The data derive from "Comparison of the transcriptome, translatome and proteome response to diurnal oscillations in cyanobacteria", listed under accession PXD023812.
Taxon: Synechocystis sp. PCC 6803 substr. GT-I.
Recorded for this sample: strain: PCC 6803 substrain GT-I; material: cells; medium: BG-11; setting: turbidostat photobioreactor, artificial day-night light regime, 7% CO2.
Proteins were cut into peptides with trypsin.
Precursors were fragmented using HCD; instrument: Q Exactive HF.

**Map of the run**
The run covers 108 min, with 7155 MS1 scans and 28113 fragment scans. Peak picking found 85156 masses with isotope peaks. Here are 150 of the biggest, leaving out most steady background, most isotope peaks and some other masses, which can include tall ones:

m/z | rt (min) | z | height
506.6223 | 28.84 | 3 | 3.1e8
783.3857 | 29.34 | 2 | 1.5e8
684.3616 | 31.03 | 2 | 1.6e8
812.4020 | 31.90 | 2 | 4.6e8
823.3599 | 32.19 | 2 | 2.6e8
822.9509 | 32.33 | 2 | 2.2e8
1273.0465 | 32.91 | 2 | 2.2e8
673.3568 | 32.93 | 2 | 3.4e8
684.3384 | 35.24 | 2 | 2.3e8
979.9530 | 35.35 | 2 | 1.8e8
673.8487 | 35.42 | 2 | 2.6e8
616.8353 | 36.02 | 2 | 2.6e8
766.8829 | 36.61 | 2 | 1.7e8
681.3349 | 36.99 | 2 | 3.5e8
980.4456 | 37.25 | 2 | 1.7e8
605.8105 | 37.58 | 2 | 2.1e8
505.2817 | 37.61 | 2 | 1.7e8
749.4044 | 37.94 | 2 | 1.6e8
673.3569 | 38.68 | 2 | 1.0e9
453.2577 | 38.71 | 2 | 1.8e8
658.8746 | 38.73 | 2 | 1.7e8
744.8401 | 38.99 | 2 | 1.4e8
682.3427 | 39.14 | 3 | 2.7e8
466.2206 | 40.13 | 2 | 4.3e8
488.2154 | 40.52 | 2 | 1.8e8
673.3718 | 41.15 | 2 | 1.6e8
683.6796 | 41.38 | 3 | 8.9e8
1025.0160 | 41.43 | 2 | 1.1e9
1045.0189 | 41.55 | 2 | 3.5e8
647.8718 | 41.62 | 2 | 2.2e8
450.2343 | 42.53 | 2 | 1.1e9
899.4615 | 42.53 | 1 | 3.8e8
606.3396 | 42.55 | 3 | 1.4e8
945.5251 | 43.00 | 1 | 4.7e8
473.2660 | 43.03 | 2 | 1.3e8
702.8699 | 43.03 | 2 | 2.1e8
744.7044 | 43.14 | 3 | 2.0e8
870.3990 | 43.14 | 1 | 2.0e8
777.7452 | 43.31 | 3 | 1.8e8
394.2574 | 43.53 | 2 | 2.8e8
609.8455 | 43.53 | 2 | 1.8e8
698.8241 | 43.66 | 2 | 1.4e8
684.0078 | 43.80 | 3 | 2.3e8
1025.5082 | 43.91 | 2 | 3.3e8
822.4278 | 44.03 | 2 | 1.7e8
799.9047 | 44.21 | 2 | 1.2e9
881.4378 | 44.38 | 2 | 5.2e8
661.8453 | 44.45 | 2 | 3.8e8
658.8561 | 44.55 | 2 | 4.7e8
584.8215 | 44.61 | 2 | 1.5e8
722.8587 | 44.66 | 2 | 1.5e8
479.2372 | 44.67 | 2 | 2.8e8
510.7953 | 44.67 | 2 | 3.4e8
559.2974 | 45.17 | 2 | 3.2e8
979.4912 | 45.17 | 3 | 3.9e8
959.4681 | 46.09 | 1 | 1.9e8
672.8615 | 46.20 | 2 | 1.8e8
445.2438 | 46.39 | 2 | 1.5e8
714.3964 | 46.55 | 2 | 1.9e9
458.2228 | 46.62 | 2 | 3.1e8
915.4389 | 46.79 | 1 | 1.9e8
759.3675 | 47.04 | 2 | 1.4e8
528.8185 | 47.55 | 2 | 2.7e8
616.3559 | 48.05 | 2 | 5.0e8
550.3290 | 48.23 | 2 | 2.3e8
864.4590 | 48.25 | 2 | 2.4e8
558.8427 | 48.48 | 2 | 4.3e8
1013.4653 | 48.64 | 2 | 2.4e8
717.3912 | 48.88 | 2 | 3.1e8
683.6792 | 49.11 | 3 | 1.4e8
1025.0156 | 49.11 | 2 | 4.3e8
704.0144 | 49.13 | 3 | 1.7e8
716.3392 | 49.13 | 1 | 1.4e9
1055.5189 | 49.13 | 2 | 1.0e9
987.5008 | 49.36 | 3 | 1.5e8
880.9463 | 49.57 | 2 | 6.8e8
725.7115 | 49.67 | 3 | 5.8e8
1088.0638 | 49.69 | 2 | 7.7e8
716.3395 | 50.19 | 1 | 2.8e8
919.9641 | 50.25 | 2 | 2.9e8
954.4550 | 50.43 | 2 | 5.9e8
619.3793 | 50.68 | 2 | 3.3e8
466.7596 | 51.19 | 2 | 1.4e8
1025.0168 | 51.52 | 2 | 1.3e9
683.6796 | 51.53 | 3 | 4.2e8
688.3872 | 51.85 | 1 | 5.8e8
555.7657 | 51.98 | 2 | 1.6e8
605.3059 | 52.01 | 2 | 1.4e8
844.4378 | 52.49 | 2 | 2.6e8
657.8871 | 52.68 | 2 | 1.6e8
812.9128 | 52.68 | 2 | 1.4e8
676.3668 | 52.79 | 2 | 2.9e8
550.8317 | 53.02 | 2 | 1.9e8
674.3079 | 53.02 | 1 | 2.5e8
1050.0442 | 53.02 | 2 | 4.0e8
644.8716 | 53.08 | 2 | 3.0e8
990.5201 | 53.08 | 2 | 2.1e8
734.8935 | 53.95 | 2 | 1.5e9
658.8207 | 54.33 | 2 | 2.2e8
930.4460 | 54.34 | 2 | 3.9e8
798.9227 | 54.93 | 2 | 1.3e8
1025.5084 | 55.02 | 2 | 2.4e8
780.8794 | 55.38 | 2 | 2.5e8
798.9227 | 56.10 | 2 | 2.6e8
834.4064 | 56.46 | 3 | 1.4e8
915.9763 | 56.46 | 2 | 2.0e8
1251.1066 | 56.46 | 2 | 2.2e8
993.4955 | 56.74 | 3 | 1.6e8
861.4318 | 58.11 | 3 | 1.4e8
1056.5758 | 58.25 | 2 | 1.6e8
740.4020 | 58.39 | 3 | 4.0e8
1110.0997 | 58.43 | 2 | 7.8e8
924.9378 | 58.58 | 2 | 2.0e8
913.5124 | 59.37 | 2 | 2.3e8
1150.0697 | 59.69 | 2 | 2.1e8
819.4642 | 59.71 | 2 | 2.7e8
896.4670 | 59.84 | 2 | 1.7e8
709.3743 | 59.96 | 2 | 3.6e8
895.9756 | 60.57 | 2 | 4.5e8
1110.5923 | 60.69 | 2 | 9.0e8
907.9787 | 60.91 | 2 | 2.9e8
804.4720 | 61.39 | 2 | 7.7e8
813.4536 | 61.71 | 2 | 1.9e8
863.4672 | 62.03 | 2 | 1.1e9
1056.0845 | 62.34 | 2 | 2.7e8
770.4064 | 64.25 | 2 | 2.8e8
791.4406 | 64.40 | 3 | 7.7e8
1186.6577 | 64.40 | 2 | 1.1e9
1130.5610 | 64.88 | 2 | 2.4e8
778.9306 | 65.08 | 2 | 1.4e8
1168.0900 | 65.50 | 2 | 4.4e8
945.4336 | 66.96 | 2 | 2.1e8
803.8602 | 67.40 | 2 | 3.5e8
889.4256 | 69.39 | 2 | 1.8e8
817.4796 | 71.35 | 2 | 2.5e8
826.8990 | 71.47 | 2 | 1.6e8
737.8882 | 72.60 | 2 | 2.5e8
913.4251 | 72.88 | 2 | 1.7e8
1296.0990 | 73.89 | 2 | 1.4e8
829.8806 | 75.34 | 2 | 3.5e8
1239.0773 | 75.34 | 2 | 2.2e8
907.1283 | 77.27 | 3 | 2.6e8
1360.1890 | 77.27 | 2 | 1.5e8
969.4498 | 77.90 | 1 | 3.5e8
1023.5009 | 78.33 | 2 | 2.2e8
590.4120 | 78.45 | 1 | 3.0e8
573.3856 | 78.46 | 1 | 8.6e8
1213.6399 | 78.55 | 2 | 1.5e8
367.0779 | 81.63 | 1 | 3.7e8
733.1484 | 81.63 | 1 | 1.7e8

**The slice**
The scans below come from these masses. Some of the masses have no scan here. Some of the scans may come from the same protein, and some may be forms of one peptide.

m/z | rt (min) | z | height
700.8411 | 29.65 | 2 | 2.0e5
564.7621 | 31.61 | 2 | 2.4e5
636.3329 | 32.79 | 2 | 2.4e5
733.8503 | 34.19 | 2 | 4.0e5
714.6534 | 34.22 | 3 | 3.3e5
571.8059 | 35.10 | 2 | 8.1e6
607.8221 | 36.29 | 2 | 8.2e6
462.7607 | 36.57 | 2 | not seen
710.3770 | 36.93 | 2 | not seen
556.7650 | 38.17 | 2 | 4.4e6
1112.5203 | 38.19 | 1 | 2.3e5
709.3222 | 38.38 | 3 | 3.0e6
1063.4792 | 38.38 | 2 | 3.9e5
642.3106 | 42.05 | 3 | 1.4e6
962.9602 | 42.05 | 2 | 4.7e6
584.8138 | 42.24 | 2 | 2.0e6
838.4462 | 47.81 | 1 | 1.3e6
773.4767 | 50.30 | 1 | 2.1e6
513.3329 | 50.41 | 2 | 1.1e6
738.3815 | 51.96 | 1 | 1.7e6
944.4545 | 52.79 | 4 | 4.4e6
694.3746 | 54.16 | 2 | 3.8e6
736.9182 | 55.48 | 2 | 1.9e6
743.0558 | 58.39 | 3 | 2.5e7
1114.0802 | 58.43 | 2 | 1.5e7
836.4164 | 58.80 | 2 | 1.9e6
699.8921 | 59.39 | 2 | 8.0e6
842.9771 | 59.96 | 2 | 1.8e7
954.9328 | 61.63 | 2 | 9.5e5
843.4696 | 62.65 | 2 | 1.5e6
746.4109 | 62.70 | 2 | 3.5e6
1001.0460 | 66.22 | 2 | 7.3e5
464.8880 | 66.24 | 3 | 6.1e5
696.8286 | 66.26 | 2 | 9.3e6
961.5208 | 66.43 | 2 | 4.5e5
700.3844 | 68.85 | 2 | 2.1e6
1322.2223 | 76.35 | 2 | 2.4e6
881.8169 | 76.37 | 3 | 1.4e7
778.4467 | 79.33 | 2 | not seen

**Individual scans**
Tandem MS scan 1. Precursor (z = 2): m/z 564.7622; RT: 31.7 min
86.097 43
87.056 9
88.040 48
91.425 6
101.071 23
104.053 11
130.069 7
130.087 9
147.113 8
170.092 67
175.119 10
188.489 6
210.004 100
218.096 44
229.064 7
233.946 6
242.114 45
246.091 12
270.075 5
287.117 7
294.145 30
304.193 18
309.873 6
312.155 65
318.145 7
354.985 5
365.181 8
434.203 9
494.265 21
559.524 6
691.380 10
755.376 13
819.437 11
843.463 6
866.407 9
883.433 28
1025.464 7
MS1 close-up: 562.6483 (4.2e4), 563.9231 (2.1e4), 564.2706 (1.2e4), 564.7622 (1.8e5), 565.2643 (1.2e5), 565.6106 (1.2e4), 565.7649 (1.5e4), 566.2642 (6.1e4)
Peaks accounted for: y1 147.113, y4 494.265, y6 755.376, y7 883.433, b2 246.091, y1-NH3 130.087, y6-CH4SO 691.380, y7-CH4SO 819.437, y7-NH3 866.407, b2-NH3 229.064, a1 87.056, a2 218.096, L/I immonium 86.097, Q immonium 101.071, M immonium 104.053
Best candidate: NMQNFSM[Oxidation]LK, 99%
Source protein: Carboxysome formation protein (ccmA, P72864)

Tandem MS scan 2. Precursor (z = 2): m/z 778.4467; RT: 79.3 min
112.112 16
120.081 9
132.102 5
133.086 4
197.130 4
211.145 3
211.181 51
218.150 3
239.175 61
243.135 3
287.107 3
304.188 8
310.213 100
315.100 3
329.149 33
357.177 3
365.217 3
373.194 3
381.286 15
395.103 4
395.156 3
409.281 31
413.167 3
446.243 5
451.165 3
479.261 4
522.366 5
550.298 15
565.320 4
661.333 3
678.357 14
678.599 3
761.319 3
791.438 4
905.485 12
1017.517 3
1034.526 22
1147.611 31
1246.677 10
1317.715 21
Peaks accounted for: y9 1034.526, y10 1147.611, y11 1246.677, b2 197.130, b3 310.213, b4 409.281, b5 522.366, y9-NH3 1017.517, a4 381.286
Best candidate: [Delta:H(2)C(2)]-GLLVLM[Oxidation]VAQLVSDR, 40%; alternatively something unlisted, 60%
Source protein: Diadenylate cyclase (dacA, Q55483), if the peptide is right

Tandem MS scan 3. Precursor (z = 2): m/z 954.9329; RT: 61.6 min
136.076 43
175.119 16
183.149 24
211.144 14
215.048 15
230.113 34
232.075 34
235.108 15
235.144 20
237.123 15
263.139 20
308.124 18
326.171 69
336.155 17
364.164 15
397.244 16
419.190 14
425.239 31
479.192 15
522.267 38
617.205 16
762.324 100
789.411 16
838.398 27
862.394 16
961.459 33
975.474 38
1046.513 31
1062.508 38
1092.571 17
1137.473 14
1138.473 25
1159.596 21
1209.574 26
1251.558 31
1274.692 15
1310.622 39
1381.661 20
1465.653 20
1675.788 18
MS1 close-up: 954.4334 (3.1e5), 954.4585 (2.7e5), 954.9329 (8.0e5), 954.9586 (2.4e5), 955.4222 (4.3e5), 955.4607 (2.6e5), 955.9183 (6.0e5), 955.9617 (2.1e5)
Peaks accounted for: no assignments
Best candidate: no reliable match

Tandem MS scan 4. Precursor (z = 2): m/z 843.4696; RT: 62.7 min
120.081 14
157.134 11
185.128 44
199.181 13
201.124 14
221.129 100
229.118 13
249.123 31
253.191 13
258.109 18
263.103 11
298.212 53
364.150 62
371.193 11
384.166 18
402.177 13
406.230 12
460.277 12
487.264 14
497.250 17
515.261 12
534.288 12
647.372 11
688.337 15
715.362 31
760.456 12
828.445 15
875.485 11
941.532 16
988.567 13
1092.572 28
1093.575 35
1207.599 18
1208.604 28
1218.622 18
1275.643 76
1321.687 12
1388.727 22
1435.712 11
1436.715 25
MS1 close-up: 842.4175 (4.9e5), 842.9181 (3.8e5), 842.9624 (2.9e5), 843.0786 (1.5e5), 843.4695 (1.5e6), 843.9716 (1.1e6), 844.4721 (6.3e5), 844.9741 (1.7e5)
Peaks accounted for: y4 406.230, y5 534.288, y6 647.372, y7 760.456, y8 875.485, y9 988.567, y11 1218.622, y12 1275.643, y13 1388.727, b2 185.128, b3 298.212, a2 157.134
Best candidate: LALLGN[Deamidated]DLDLLQTTGK, 95%
Source protein: Cation or drug efflux system protein (slr0454, P74693)

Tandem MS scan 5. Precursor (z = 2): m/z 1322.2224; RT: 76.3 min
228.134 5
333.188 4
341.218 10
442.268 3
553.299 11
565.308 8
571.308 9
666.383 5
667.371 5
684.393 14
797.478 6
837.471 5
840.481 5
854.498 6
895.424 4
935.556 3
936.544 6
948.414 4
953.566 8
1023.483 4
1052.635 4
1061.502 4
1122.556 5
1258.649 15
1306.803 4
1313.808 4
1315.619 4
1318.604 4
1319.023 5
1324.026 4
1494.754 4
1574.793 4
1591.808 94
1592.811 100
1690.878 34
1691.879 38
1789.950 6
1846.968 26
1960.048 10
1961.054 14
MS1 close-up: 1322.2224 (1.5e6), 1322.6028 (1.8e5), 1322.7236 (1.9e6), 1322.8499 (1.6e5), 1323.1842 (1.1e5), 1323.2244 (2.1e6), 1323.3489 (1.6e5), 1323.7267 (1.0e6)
Peaks accounted for: y4 565.308, y7 895.424, y8 1023.483, y9 1122.556, y13 1494.754, y14 1591.808, y15 1690.878, y16 1789.950, y17 1846.968, y18 1960.048, b2 228.134, b3 341.218, b4 442.268, b5 571.308, b6 684.393, b7 797.478, b8 854.498, b9 953.566, b10 1052.635, y14-NH3 1574.793, b5-H2O 553.299, b6-H2O 666.383, b6-NH3 667.371, b8-NH3 837.471, b9-H2O 935.556, b9-NH3 936.544, y14 isotope 1592.811, y15 isotope 1691.879, y18 isotope 1961.054
Best candidate: NLLTEILGVVPGTTIVQSQDNYIR, 99%
Source protein: Sll1620 protein (sll1620, P73730)

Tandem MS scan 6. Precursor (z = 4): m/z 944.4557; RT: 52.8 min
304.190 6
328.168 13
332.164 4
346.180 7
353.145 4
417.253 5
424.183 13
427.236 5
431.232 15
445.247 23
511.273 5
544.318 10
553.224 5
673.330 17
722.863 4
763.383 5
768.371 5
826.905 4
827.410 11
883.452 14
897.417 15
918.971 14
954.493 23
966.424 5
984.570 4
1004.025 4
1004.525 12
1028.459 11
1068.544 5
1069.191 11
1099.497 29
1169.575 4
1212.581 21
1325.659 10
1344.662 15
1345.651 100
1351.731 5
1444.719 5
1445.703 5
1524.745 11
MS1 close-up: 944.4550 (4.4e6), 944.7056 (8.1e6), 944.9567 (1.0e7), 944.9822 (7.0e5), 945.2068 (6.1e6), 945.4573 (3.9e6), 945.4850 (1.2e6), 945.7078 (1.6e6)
Peaks accounted for: y4 511.273, y6 768.371, y7 897.417, y8 1028.459, y9 1099.497, y10 1212.581, y11 1325.659, y13 1524.745, y14++ 826.905, y15++ 883.452, y16++ 918.971, y17++ 954.493, y18++ 1004.025, y19++ 1068.544, y21++ 1169.575, b4-H2O 353.145, b5-H2O 424.183, b6-H2O 553.224, b9-H2O 966.424
Best candidate: ESGPAEEQRPLDQSDEVAALQAQLLAMEQEHQAR, 90%
Source protein: Sll1665 protein (sll1665, P72805)

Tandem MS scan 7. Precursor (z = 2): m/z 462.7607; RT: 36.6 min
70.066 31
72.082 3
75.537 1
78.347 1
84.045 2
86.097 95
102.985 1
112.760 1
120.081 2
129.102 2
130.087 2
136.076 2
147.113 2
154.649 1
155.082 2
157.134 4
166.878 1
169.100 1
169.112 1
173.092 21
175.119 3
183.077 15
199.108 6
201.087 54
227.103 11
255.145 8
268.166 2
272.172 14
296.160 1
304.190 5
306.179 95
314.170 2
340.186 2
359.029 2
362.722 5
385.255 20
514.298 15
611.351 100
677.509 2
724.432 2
Peaks accounted for: y1 175.119, y2 272.172, y3 385.255, y4 514.298, y5 611.351, y5++ 306.179, y6 724.432, y6++ 362.722, b2 201.087, b3 314.170, y2-NH3 255.145, b2-H2O 183.077, b3-H2O 296.160, a2 173.092, int(PE-CO) 199.108, int(PE) 227.103, int(LPE) 340.186, P immonium 70.066, E-H2O immonium 84.045, L/I immonium 86.097
Best candidate: EALPEIPR, 99%
Source protein: Cation or drug efflux system protein (slr0454, P74693)

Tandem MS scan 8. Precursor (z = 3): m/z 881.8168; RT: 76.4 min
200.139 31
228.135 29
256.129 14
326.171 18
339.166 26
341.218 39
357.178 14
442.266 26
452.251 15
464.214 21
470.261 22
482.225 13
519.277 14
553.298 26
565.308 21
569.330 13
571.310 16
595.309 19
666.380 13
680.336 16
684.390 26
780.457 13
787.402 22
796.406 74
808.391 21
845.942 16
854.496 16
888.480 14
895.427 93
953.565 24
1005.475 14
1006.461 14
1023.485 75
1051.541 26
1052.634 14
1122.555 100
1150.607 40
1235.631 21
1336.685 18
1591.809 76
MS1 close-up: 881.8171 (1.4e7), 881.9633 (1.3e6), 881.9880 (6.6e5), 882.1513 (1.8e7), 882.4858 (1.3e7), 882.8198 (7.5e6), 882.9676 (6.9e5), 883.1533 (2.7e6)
Same neutral mass as scan 5, at another charge and at about the same time. The peaks in common include that scan's b8, b9, b10, y4, y7, y8, y9 and y14.
Peaks accounted for: y4 565.308, y5 680.336, y6 808.391, y7 895.427, y8 1023.485, y9 1122.555, y10 1235.631, y11 1336.685, y14 1591.809, y14++ 796.406, y15++ 845.942, b2 228.135, b3 341.218, b4 442.266, b5 571.310, b6 684.390, b8 854.496, b9 953.565, b10 1052.634, y8-H2O 1005.475, y8-NH3 1006.461, y14-H2O++ 787.402, b5-H2O 553.298, b6-H2O 666.380, b7-NH3 780.457, a2 200.139, int(PGT) 256.129, int(PGTT) 357.178, int(PGTTI) 470.261, int(PGTTIV) 569.330
Best candidate: NLLTEILGVVPGTTIVQSQDNYIR, 99%
Source protein: Sll1620 protein (sll1620, P73730)

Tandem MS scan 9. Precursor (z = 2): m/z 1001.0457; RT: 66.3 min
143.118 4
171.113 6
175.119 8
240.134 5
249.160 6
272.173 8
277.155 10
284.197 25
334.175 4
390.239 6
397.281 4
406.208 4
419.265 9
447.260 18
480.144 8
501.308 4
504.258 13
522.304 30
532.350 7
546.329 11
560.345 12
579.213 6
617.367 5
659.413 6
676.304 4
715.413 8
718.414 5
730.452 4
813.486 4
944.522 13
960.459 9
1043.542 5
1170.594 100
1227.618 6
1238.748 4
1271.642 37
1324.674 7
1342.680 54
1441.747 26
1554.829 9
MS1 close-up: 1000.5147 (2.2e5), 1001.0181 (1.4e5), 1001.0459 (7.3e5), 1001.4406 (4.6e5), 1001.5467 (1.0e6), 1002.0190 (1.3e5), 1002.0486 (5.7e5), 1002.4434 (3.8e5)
Peaks accounted for: y1 175.119, y2 272.173, y4 504.258, y6 676.304, y9 960.459, y11 1170.594, y12 1271.642, y13 1342.680, y14 1441.747, y15 1554.829, b2 171.113, b3 284.197, b4 447.260, b5 560.345, b6 659.413, b7 730.452, y13-H2O 1324.674, b8-H2O 813.486, a2 143.118, a4 419.265, a5 532.350, int(LY-CO) 249.160, int(LY) 277.155, int(ILY) 390.239
Best candidate: GILYLVATPIGNLGDMTPR, 99%
Source protein: Ribosomal RNA small subunit methyltransferase I (rsmI, P74038)

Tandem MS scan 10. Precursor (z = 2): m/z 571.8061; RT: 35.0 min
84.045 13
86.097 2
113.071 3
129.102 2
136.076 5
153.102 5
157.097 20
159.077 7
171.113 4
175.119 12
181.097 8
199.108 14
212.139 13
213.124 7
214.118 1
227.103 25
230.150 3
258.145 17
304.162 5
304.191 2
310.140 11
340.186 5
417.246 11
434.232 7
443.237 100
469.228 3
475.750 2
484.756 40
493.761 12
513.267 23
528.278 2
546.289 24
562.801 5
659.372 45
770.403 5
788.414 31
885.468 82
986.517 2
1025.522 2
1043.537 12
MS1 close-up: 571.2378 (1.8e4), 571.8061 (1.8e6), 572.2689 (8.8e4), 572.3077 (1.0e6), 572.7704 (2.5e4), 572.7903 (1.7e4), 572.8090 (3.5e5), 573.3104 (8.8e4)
Peaks accounted for: y1 175.119, y2 304.162, y3 417.246, y4 546.289, y5 659.372, y6 788.414, y7 885.468, y7++ 443.237, y8 986.517, y8++ 493.761, y9 1043.537, b2 157.097, b3 258.145, y4-H2O 528.278, y6-H2O 770.403, y7-H2O++ 434.232, y8-H2O++ 484.756, y9-H2O 1025.522, y9-H2O++ 513.267, a2 129.102, a3 230.150, parent-H2O++ 562.801, int(GT) 159.077, int(TP-CO) 171.113, int(TP-H2O) 181.097, int(TP) 199.108, int(PE) 227.103, int(PEI) 340.186, int(PEIE) 469.228, E-H2O immonium 84.045, L/I immonium 86.097
Best candidate: VGTPEIEIER, 99%
Source protein: Carboxysome formation protein (ccmA, P72864)

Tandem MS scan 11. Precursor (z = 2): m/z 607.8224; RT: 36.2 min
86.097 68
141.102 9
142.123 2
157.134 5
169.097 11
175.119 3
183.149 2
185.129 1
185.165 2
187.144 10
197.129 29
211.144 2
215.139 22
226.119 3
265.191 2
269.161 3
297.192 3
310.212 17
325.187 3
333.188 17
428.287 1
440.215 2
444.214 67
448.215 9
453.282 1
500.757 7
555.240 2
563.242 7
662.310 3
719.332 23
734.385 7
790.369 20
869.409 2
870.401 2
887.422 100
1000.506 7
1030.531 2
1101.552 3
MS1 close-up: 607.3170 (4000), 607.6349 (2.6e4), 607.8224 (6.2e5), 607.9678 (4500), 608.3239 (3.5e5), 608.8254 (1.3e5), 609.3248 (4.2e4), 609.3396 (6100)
Peaks accounted for: y1 175.119, y3 333.188, y4 448.215, y5 563.242, y6 662.310, y7 719.332, y8 790.369, y9 887.422, y9++ 444.214, y10 1000.506, y10++ 500.757, y11 1101.552, b2 215.139, y9-H2O 869.409, y9-NH3 870.401, b2-H2O 197.129, b3-H2O 310.212, a2 187.144, int(PA-CO) 141.102, int(PA) 169.097, int(IP-CO) 183.149, int(IP) 211.144, int(PAG) 226.119, int(PAGV) 325.187, int(PAGVD) 440.215, int(PAGVDD) 555.240, L/I immonium 86.097
Best candidate: ITIPAGVDDGTR, 99%
Source protein: Chaperone protein DnaJ 1 (dnaJ1, Q55505)

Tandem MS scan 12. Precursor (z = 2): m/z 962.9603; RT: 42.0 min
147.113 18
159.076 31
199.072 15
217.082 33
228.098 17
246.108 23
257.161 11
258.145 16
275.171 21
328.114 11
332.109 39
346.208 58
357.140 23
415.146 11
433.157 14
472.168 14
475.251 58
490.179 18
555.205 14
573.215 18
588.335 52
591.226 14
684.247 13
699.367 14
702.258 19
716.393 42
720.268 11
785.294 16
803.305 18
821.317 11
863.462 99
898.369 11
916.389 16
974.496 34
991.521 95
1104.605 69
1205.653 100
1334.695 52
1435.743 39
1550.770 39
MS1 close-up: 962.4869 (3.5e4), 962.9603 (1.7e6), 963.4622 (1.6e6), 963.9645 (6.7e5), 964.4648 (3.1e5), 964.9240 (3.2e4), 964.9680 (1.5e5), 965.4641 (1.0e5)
Peaks accounted for: y1 147.113, y2 275.171, y3 346.208, y4 475.251, y5 588.335, y6 716.393, y7 863.462, y8 991.521, y9 1104.605, y10 1205.653, y11 1334.695, y12 1435.743, y13 1550.770, b2 159.076, b3 246.108, b5 490.179, b6 591.226, b7 720.268, b8 821.317, y2-H2O 257.161, y2-NH3 258.145, y6-NH3 699.367, y8-NH3 974.496, b3-H2O 228.098, b4-H2O 357.140, b5-H2O 472.168, b6-H2O 573.215, b7-H2O 702.258, b8-H2O 803.305, b9-H2O 916.389, int(SE-H2O) 199.072, int(SE) 217.082, int(SED) 332.109, int(SEDT) 433.157
Best candidate: SASEDTETLQFQLEAQK, 99%
Source protein: Sll1665 protein (sll1665, P72805)

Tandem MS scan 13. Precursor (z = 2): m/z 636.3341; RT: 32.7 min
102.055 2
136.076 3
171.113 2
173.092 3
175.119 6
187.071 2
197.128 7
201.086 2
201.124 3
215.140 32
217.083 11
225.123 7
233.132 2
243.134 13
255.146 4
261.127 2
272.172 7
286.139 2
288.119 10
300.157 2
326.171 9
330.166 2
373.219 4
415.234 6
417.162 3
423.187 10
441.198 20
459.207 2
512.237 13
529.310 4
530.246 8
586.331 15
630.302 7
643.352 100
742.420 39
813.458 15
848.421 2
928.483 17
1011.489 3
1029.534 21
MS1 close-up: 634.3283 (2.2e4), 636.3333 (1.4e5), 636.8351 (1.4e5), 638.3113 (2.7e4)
Peaks accounted for: y1 175.119, y2 272.172, y3 373.219, y5 529.310, y6 586.331, y7 643.352, y8 742.420, y9 813.458, y10 928.483, y11 1029.534, b2 243.134, b4 459.207, b5 530.246, y2-NH3 255.146, b2-H2O 225.123, b3-H2O 326.171, b4-H2O 441.198, b5-H2O 512.237, a1 102.055, a2 215.140, int(AV) 171.113, int(DA) 187.071, int(VT) 201.124, int(TD) 217.083, int(DAV) 286.139, int(TDA) 288.119, int(LTD) 330.166
Best candidate: ELTDAVGGGVTPR, 99%
Source protein: Mercuric resistance operon regulatory protein precorrin isomerase (merR, Q55938)

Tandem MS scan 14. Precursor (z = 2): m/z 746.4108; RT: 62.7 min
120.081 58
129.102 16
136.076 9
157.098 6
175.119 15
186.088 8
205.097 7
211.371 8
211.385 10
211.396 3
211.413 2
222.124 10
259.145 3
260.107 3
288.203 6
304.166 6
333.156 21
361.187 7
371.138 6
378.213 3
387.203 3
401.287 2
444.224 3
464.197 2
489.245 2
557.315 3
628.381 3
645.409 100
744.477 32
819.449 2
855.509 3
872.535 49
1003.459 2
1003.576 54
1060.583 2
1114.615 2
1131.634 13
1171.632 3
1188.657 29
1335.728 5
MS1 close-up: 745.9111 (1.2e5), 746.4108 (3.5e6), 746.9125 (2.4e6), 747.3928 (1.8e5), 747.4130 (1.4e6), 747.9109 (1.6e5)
Peaks accounted for: y1 175.119, y2 288.203, y3 401.287, y5 645.409, y6 744.477, y7 872.535, y8 1003.576, y9 1131.634, y10 1188.657, y11 1335.728, b2 157.098, b3 304.166, b4 361.187, b5 489.245, y5-NH3 628.381, y7-NH3 855.509, y9-NH3 1114.615, y10-NH3 1171.632, a2 129.102, int(GQ) 186.088, int(FG) 205.097, int(QM) 260.107, int(FGQ) 333.156, int(FGQM) 464.197, F immonium 120.081
Best candidate: GVFGQMQVPFLIR, 99%
Source protein: HlyB family (hlyB, P74176)

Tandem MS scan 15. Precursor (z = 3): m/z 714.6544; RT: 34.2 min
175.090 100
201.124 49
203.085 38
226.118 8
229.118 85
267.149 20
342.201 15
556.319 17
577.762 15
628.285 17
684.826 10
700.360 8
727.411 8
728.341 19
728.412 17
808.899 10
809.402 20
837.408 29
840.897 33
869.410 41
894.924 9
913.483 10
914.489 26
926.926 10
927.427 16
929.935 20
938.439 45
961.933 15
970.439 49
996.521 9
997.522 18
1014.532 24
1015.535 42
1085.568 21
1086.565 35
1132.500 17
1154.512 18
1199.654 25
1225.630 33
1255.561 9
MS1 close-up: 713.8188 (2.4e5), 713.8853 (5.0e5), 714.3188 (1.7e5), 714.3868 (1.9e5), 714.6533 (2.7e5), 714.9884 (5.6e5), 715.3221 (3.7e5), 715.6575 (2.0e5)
Peaks accounted for: y9 1154.512, y9++ 577.762, y10 1255.561, y10++ 628.285, y11++ 684.826, y12++ 728.341, y14++ 840.897, y15++ 869.410, y16++ 926.926, y17++ 970.439, b2 203.085, y14-CH4SO++ 808.899, y15-CH4SO++ 837.408, y16-CH4SO++ 894.924, y17-CH4SO++ 938.439, y17-NH3++ 961.933, a2 175.090, y16++ isotope 927.427
Best candidate: AMSDGPQSLTPDRFDETM[Oxidation]K, 90%
Source protein: Carboxysome formation protein (ccmA, P72864)
Likely interfering peptide: VELATGRPGTNAGLA, 2+, precursor 713.89. Ions: b2 229.118, b3 342.201, y8 700.360, b7 727.411, y10 913.483, y11 1014.532, y12 1085.568

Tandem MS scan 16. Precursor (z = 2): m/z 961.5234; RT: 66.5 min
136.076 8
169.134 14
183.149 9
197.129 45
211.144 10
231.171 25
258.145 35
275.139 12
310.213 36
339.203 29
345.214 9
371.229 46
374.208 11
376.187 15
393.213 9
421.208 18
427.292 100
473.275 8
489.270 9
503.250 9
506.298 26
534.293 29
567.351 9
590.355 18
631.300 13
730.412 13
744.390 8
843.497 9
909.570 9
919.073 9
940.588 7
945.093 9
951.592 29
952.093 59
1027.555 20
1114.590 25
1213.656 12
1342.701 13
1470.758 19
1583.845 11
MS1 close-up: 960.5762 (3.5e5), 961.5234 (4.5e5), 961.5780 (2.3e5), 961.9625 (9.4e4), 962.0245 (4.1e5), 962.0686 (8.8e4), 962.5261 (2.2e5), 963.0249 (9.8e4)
Peaks accounted for: y8 1027.555, y9 1114.590, y10 1213.656, y11 1342.701, y12 1470.758, y13 1583.845, b2 211.144, b3 339.203, a2 183.149
Best candidate: PLQIQEVSPWIEDVLR, 90%
Source protein: Carboxysome formation protein (ccmA, P72864)

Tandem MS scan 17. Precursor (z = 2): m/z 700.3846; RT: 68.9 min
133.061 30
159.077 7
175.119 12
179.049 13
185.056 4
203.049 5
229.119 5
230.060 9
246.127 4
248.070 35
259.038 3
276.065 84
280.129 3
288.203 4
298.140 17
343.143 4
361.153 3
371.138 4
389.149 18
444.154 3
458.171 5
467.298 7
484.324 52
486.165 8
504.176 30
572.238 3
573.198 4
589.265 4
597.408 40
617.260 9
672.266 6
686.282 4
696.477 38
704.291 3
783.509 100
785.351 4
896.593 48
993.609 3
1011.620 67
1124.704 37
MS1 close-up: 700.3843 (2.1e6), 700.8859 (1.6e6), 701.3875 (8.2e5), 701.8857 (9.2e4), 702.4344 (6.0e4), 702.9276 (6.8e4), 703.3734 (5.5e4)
Peaks accounted for: y1 175.119, y2 288.203, y4 484.324, y5 597.408, y6 696.477, y7 783.509, y8 896.593, y9 1011.620, y10 1124.704, b2 276.065, b3 389.149, b4 504.176, b5 617.260, b6 704.291, y4-NH3 467.298, y9-H2O 993.609, b2-NH3 259.038, b3-H2O 371.138, b4-H2O 486.165, b6-H2O 686.282, b7-H2O 785.351, a2 248.070, a3 361.153, a5 589.265, int(LD) 229.119
Best candidate: N[Deamidated]C[Carbamidomethyl]LDLSVLPVLR, 99%
Source protein: Carboxysome formation protein (ccmA, P72864)

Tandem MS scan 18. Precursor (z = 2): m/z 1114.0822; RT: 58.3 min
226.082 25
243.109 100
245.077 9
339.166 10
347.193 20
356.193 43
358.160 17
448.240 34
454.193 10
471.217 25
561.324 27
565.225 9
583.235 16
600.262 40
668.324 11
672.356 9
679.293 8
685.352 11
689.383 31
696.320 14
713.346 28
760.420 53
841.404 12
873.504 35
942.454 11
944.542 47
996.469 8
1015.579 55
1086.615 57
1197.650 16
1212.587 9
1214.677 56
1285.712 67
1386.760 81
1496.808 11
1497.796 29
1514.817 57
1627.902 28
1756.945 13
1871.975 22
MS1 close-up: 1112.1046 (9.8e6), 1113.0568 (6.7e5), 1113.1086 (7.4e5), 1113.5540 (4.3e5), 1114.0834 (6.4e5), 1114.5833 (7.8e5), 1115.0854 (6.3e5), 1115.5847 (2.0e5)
Peaks accounted for: y3 347.193, y4 448.240, y5 561.324, y6 689.383, y7 760.420, y8 873.504, y9 944.542, y10 1015.579, y11 1086.615, y12 1214.677, y13 1285.712, y14 1386.760, y15 1514.817, y16 1627.902, y17 1756.945, y18 1871.975, b2 243.109, b3 356.193, b4 471.217, b5 600.262, b6 713.346, b7 841.404, b8 942.454, b11 1212.587, y6-NH3 672.356, y12-NH3 1197.650, y15-H2O 1496.808, y15-NH3 1497.796, b2-NH3 226.082, b3-NH3 339.166, b4-NH3 454.193, b5-NH3 583.235, b6-NH3 696.320, b9-NH3 996.469, a6 685.352, int(DE) 245.077, int(LDE) 358.160
Best candidate: NQLDELQTAQAAALAQLTAEK, 99%
Source protein: Sll1665 protein (sll1665, P72805)

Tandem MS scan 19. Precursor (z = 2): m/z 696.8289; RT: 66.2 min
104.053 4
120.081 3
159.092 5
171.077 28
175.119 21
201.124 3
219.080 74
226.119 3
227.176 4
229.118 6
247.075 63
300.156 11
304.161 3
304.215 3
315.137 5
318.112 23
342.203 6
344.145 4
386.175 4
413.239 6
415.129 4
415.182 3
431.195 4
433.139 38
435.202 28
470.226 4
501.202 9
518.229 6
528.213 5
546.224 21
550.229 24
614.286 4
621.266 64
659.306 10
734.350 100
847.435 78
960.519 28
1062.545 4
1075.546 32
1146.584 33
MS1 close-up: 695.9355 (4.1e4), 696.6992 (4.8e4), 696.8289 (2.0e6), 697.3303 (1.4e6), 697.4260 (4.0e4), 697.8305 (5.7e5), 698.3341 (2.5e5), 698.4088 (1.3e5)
Peaks accounted for: y1 175.119, y2 304.161, y3 435.202, y4 550.229, y5 621.266, y6 734.350, y7 847.435, y8 960.519, y9 1075.546, y10 1146.584, b2 247.075, b3 318.112, b4 433.139, b5 546.224, b6 659.306, b4-H2O 415.129, b5-H2O 528.213, a2 219.080, a5 518.229, int(DL-CO) 201.124, int(LL) 227.176, int(DL) 229.118, int(ADL) 300.156, int(DLL) 342.203, int(ADLL) 413.239, int(MADL) 431.195, M immonium 104.053
Best candidate: DMADLLLADMER, 99%
Source protein: Glutamate decarboxylase (gad, P73043)

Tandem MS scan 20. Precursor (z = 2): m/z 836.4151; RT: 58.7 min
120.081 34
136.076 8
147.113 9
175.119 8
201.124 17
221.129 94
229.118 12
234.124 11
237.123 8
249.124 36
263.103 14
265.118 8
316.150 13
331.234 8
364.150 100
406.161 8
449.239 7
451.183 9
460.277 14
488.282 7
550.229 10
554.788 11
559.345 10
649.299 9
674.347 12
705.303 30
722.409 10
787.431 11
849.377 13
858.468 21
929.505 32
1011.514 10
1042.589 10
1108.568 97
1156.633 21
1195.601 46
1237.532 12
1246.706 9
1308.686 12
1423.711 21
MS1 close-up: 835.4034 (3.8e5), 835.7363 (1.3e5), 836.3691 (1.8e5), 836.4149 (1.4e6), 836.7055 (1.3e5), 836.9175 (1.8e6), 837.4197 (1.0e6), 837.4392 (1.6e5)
Peaks accounted for: no assignments
Best candidate: no peptide assigned

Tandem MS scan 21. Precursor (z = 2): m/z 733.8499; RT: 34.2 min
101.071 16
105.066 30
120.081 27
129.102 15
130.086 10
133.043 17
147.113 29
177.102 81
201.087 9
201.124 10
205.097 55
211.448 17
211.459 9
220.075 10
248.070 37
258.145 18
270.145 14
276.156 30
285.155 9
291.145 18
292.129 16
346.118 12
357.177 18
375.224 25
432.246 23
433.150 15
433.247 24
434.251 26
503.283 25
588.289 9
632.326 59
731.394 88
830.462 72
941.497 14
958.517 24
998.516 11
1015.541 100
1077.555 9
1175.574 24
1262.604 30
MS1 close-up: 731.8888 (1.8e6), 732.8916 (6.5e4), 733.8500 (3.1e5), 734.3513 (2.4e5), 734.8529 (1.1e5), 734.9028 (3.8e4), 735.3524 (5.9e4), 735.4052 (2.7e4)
Peaks accounted for: y1 147.113, y2 276.156, y3 375.224, y4 503.283, y5 632.326, y6 731.394, y7 830.462, y8 958.517, y9 1015.541, y10 1175.574, y10++ 588.289, y11 1262.604, b2 205.097, b3 292.129, y1-H2O 129.102, y1-NH3 130.086, y2-H2O 258.145, y8-NH3 941.497, y9-NH3 998.516, a2 177.102, int(SC[Carbamidomethyl]-CO) 220.075, int(SC[Carbamidomethyl]) 248.070, int(GQV) 285.155, int(C[Carbamidomethyl]GQ) 346.118, int(VEQ) 357.177, int(SC[Carbamidomethyl]GQ) 433.150, Q immonium 101.071, F immonium 120.081, C(cam) immonium 133.043
Best candidate: GFSC[Carbamidomethyl]GQVVEQVEK, 99%
Source protein: Regulatory components of sensory transduction system (sll1624, P73724)

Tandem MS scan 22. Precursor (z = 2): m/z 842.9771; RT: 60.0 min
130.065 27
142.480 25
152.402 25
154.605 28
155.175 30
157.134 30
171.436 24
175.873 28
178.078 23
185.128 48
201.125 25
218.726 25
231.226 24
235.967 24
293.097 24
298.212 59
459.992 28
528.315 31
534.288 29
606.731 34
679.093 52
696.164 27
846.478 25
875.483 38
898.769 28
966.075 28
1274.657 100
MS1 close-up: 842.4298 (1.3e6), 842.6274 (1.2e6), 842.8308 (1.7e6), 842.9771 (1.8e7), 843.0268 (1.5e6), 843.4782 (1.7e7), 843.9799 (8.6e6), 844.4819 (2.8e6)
Compared with scan 4, this peptide measures about 0.99 Da lighter. The peaks in common include that scan's b2, b3, y5 and y8. Moved by the same mass: that scan's y12 to 1274.657.
Peaks accounted for: y5 534.288, y8 875.483, y12 1274.657, b2 185.128, b3 298.212, a2 157.134
Best candidate: LALLGNDLDLLQTTGK, 90%
Source protein: Cation or drug efflux system protein (slr0454, P74693)

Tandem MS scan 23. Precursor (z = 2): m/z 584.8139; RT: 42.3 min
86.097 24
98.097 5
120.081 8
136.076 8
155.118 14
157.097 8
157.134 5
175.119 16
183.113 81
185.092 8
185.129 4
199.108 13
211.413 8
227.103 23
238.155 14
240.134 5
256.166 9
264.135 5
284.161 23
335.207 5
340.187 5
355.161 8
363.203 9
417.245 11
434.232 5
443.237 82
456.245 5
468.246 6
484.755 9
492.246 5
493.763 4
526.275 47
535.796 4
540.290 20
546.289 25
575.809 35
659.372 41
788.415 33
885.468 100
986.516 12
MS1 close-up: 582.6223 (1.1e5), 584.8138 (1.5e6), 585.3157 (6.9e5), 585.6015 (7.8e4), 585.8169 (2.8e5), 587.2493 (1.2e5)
Relative to scan 10, the neutral mass is about 26.02 Da heavier. Shared peaks include scan 10's y3, y4, y5, y6, y7, y7++, y8 and y8++. Shifted by that mass: scan 10's b2 to 183.113, b3 to 284.161.
Peaks accounted for: y1 175.119, y3 417.245, y4 546.289, y5 659.372, y6 788.415, y7 885.468, y7++ 443.237, y8 986.516, y8++ 493.763, b2 183.113, b3 284.161, y7-H2O++ 434.232, y8-H2O++ 484.755, b4-H2O 363.203, b5-H2O 492.246, a1 98.097, a2 155.118, a3 256.166, parent-H2O++ 575.809, int(TP) 199.108, int(PE) 227.103, int(PEI) 340.187, L/I immonium 86.097
Best candidate: [Delta:H(2)C(2)]-VGTPEIEIER, 85%; alternatively something unlisted, 15%
Source protein: Carboxysome formation protein (ccmA, P72864)

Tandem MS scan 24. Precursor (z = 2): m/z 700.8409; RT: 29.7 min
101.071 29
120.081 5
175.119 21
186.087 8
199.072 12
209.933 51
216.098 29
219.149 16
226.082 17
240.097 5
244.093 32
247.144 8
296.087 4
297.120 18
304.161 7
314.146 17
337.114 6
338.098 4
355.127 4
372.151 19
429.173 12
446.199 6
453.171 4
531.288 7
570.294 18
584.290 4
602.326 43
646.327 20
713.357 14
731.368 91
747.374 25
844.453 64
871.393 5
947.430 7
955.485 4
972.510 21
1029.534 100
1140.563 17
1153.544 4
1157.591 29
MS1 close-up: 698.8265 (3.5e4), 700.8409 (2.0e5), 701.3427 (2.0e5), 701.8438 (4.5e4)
Peaks accounted for: y1 175.119, y2 304.161, y4 531.288, y5 602.326, y6 731.368, y7 844.453, y8 972.510, y9 1029.534, y10 1157.591, b2 244.093, b3 372.151, b4 429.173, y6-H2O 713.357, y8-NH3 955.485, y10-NH3 1140.563, y10-H2O++ 570.294, b2-H2O 226.082, b3-NH3 355.127, a2 216.098, int(QG) 186.087, int(QGQ) 314.146, Q immonium 101.071
Best candidate: NEQGQIEANLER, 99%
Source protein: Slr0058 protein (slr0058, Q55149)

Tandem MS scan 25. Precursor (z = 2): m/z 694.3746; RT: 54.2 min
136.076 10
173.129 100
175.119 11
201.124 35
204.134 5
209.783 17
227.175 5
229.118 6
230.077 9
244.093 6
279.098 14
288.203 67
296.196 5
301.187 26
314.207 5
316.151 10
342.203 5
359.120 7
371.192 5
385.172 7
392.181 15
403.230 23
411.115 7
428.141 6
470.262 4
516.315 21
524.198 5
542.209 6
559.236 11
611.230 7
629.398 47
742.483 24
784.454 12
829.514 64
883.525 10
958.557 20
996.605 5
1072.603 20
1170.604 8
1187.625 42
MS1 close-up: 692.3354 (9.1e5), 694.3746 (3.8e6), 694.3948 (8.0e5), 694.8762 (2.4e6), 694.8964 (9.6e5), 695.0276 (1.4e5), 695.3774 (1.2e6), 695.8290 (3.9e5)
Peaks accounted for: y1 175.119, y2 288.203, y3 403.230, y4 516.315, y5 629.398, y6 742.483, y7 829.514, y8 958.557, y9 1072.603, y10 1187.625, b2 201.124, b3 316.151, b5 559.236, y10-NH3 1170.604, b5-NH3 542.209, a2 173.129, int(IL) 227.175, int(LD) 229.118, int(DN) 230.077, int(NE) 244.093, int(SIL-H2O) 296.196, int(SIL) 314.207, int(LLD) 342.203, int(DNE) 359.120
Best candidate: SLDNESILLDLR, 99%
Source protein: Ssl1707 protein (ssl1707, P74781)

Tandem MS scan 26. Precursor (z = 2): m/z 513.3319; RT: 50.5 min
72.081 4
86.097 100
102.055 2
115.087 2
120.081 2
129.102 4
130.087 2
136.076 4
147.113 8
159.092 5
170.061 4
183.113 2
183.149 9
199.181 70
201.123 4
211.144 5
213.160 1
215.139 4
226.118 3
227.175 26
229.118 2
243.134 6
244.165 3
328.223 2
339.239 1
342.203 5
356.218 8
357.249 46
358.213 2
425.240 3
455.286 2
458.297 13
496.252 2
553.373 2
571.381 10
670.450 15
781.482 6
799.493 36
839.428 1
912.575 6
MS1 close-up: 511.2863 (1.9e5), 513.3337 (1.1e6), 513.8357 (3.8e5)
Peaks accounted for: y1 147.113, y3 357.249, y4 458.297, y5 571.381, y6 670.450, y7 799.493, y8 912.575, b2 227.175, b3 356.218, b4 455.286, y1-H2O 129.102, y1-NH3 130.087, y3-H2O 339.239, y5-H2O 553.373, y7-H2O 781.482, a2 199.181, a3 328.223, int(PL-CO) 183.149, int(EV-CO) 201.123, int(PL) 211.144, int(VL) 213.160, int(LT) 215.139, int(EV) 229.118, int(LE) 243.134, int(LEV) 342.203, V immonium 72.081, L/I immonium 86.097, E immonium 102.055
Best candidate: LLEVLTPLK, 99%
Source protein: Uncharacterized glycosyltransferase sll0501 (sll0501, Q55487)

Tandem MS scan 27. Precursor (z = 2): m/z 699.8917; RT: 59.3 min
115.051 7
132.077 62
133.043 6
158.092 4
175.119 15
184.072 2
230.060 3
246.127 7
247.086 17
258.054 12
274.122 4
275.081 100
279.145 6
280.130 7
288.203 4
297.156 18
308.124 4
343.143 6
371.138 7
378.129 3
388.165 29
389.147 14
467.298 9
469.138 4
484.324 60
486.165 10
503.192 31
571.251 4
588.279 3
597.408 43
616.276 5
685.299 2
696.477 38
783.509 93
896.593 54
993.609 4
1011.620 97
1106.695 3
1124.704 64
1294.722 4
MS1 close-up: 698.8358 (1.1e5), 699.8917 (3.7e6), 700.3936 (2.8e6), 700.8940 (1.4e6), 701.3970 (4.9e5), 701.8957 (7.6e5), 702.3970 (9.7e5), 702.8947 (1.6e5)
Compared with scan 17, the neutral mass is about 0.99 Da lighter. Recurring here: scan 17's y2, y4, y5, y6, y7, y8, y9 and y10. Shifted by that mass: that scan's b2 to 275.081, b3 to 388.165, b4 to 503.192, b5 to 616.276.
Peaks accounted for: y1 175.119, y2 288.203, y4 484.324, y5 597.408, y6 696.477, y7 783.509, y8 896.593, y9 1011.620, y10 1124.704, b2 275.081, b3 388.165, b4 503.192, b5 616.276, y1-NH3 158.092, y4-NH3 467.298, y9-H2O 993.609, y10-H2O 1106.695, b2-NH3 258.054, b3-NH3 371.138, b4-NH3 486.165, b6-H2O 685.299, a2 247.086, a5 588.279, int(C[Carbamidomethyl]L-CO) 246.127, int(C[Carbamidomethyl]L) 274.122, int(C[Carbamidomethyl]LD) 389.147, C(cam) immonium 133.043
Best candidate: NC[Carbamidomethyl]LDLSVLPVLR, 99%
Source protein: Carboxysome formation protein (ccmA, P72864)

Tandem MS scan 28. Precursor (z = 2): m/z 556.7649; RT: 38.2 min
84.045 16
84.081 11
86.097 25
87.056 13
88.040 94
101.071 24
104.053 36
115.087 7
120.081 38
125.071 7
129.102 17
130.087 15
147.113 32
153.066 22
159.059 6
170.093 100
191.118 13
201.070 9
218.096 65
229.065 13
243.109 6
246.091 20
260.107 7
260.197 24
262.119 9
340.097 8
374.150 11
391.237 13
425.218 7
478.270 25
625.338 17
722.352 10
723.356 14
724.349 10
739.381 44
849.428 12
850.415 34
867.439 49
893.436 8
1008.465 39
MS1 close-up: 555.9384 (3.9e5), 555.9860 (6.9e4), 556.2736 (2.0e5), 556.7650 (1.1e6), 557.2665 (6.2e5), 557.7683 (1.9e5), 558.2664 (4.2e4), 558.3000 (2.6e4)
Against scan 1, this peptide measures about 15.99 Da lighter. Shared peaks include scan 1's b2 and y1. Moved by the same mass: scan 1's y4 to 478.270, y6 to 739.381, y7 to 867.439.
Peaks accounted for: y1 147.113, y2 260.197, y3 391.237, y4 478.270, y5 625.338, y6 739.381, y7 867.439, b2 246.091, b3 374.150, y1-H2O 129.102, y1-NH3 130.087, y6-NH3 722.352, y7-H2O 849.428, y7-NH3 850.415, y7-H2O++ 425.218, b2-NH3 229.065, a1 87.056, a2 218.096, int(QN) 243.109, int(MQ) 260.107, int(NF) 262.119, Q-NH3 immonium 84.045, K-NH3 immonium 84.081, L/I immonium 86.097, Q immonium 101.071, M immonium 104.053, F immonium 120.081
Best candidate: NMQNFSMLK, 99%
Source protein: Carboxysome formation protein (ccmA, P72864)

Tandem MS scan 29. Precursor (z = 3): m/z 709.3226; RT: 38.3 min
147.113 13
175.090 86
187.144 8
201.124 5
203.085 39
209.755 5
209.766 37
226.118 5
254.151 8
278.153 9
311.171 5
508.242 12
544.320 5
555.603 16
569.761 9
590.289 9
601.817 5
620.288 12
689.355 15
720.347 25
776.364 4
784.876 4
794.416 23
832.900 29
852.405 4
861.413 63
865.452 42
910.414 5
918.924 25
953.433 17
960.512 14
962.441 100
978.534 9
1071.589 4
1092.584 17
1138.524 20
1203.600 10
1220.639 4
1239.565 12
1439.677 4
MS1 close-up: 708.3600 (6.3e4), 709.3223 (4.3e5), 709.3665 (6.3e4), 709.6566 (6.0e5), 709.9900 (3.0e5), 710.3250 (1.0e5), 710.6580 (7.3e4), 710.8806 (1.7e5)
Relative to scan 15, this peptide measures about 16.00 Da lighter. Shared peaks include that scan's b2. Moved by the same mass, divided by the ion's charge: that scan's y9 to 1138.524, y9++ to 569.761, y10 to 1239.565, y10++ to 620.288, y12++ to 720.347.
Peaks accounted for: y1 147.113, y2 278.153, y4 508.242, y9 1138.524, y9++ 569.761, y10 1239.565, y10++ 620.288, y12 1439.677, y12++ 720.347, y14++ 832.900, y15++ 861.413, y16++ 918.924, y17++ 962.441, b2 203.085, y15-H2O++ 852.405, y16-NH3++ 910.414, y17-H2O++ 953.433, a2 175.090, int(SL) 201.124, int(PQ) 226.118
Best candidate: AMSDGPQSLTPDRFDETMK, 99%
Source protein: Carboxysome formation protein (ccmA, P72864)

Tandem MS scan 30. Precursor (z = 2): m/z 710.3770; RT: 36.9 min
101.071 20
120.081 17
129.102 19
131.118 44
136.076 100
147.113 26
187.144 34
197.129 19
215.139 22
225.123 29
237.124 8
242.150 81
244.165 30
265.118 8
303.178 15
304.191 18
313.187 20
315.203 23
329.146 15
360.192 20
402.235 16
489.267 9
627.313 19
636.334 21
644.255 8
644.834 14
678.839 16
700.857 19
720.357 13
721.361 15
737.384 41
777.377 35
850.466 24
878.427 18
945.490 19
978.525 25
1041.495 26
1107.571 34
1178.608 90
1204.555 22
Peaks accounted for: y1 147.113, y3 315.203, y4 402.235, y5 489.267, y6 636.334, y7 737.384, y8 850.466, y9 978.525, y10 1107.571, y11 1178.608, b2 242.150, b3 313.187, y1-H2O 129.102, y7-NH3 720.357, y7-H2O++ 360.192, y12-H2O++ 644.834, b2-NH3 225.123, int(IT-CO) 187.144, int(IT-H2O) 197.129, int(IT) 215.139, int(QAE) 329.146, Q immonium 101.071, F immonium 120.081
Best candidate: LQAEQITFSSPAK, 99%
Source protein: Circadian input-output histidine kinase CikA (sll1905, P73828)

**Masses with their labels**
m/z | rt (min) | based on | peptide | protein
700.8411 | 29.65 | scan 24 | NEQGQIEANLER | Slr0058 protein (Q55149)
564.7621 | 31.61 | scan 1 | NMQNFSM[Oxidation]LK | ccmA
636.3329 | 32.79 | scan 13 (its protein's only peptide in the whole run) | ELTDAVGGGVTPR | merR (rests on one peptide)
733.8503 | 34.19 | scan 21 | GFSC[Carbamidomethyl]GQVVEQVEK | Regulatory components of sensory transduction system (P73724)
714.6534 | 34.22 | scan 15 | AMSDGPQSLTPDRFDETM[Oxidation]K | ccmA
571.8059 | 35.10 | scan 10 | VGTPEIEIER | ccmA
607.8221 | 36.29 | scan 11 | ITIPAGVDDGTR | dnaJ1
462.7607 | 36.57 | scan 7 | EALPEIPR | Cation or drug efflux system protein (P74693)
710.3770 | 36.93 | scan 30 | LQAEQITFSSPAK | Circadian input-output histidine kinase CikA (P73828)
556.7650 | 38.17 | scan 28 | NMQNFSMLK | ccmA
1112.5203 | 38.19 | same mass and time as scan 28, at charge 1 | NMQNFSMLK | ccmA
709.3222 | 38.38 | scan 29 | AMSDGPQSLTPDRFDETMK | ccmA
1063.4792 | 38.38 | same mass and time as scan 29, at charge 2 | AMSDGPQSLTPDRFDETMK | ccmA
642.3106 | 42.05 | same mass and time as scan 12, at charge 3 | SASEDTETLQFQLEAQK | Sll1665 protein (P72805)
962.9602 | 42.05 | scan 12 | SASEDTETLQFQLEAQK | Sll1665 protein (P72805)
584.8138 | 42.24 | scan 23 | [Delta:H(2)C(2)]-VGTPEIEIER | ccmA
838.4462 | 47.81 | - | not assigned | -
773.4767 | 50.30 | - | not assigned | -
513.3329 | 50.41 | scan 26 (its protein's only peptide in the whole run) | LLEVLTPLK | sll0501 (rests on one peptide)
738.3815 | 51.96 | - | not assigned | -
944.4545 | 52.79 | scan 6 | ESGPAEEQRPLDQSDEVAALQAQLLAMEQEHQAR | Sll1665 protein (P72805)
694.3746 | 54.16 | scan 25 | SLDNESILLDLR | Ssl1707 protein (P74781)
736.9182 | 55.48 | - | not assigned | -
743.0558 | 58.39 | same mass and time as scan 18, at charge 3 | NQLDELQTAQAAALAQLTAEK | Sll1665 protein (P72805)
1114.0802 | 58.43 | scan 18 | NQLDELQTAQAAALAQLTAEK | Sll1665 protein (P72805)
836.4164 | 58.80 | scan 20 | not assigned | -
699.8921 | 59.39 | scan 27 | NC[Carbamidomethyl]LDLSVLPVLR | ccmA
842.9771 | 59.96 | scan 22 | LALLGNDLDLLQTTGK | Cation or drug efflux system protein (P74693)
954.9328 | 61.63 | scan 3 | not assigned | -
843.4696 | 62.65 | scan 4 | LALLGN[Deamidated]DLDLLQTTGK | Cation or drug efflux system protein (P74693)
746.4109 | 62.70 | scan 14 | GVFGQMQVPFLIR | hlyB
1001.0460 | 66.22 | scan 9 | GILYLVATPIGNLGDMTPR | rsmI
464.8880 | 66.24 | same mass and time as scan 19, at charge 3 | DMADLLLADMER | gad
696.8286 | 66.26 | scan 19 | DMADLLLADMER | gad
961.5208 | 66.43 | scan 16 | PLQIQEVSPWIEDVLR | ccmA
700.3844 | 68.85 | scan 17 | N[Deamidated]C[Carbamidomethyl]LDLSVLPVLR | ccmA
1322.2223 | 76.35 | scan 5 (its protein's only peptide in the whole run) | NLLTEILGVVPGTTIVQSQDNYIR | Sll1620 protein (P73730) (rests on one peptide)
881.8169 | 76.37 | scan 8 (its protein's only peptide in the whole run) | NLLTEILGVVPGTTIVQSQDNYIR | Sll1620 protein (P73730) (rests on one peptide)
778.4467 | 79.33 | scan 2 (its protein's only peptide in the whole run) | [Delta:H(2)C(2)]-GLLVLM[Oxidation]VAQLVSDR (only a guess) | dacA, if the peptide is right (rests on one peptide)

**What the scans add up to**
- Scans 1, 10, 15, 16, 17, 23, 27, 28 and 29: 5 peptides of Carboxysome formation protein (ccmA, P72864). These scans cover residues 7-16, 50-65, 194-202, 256-267 and 314-332 of its 351 residues.
- Scans 4, 7 and 22: 2 peptides of Cation or drug efflux system protein (slr0454, P74693). These scans cover residues 613-620 and 641-656 of its 909 residues.
- Scans 6, 12 and 18: 3 peptides of Sll1665 protein (sll1665, P72805). These scans cover residues 45-61, 80-100 and 112-145 of its 589 residues.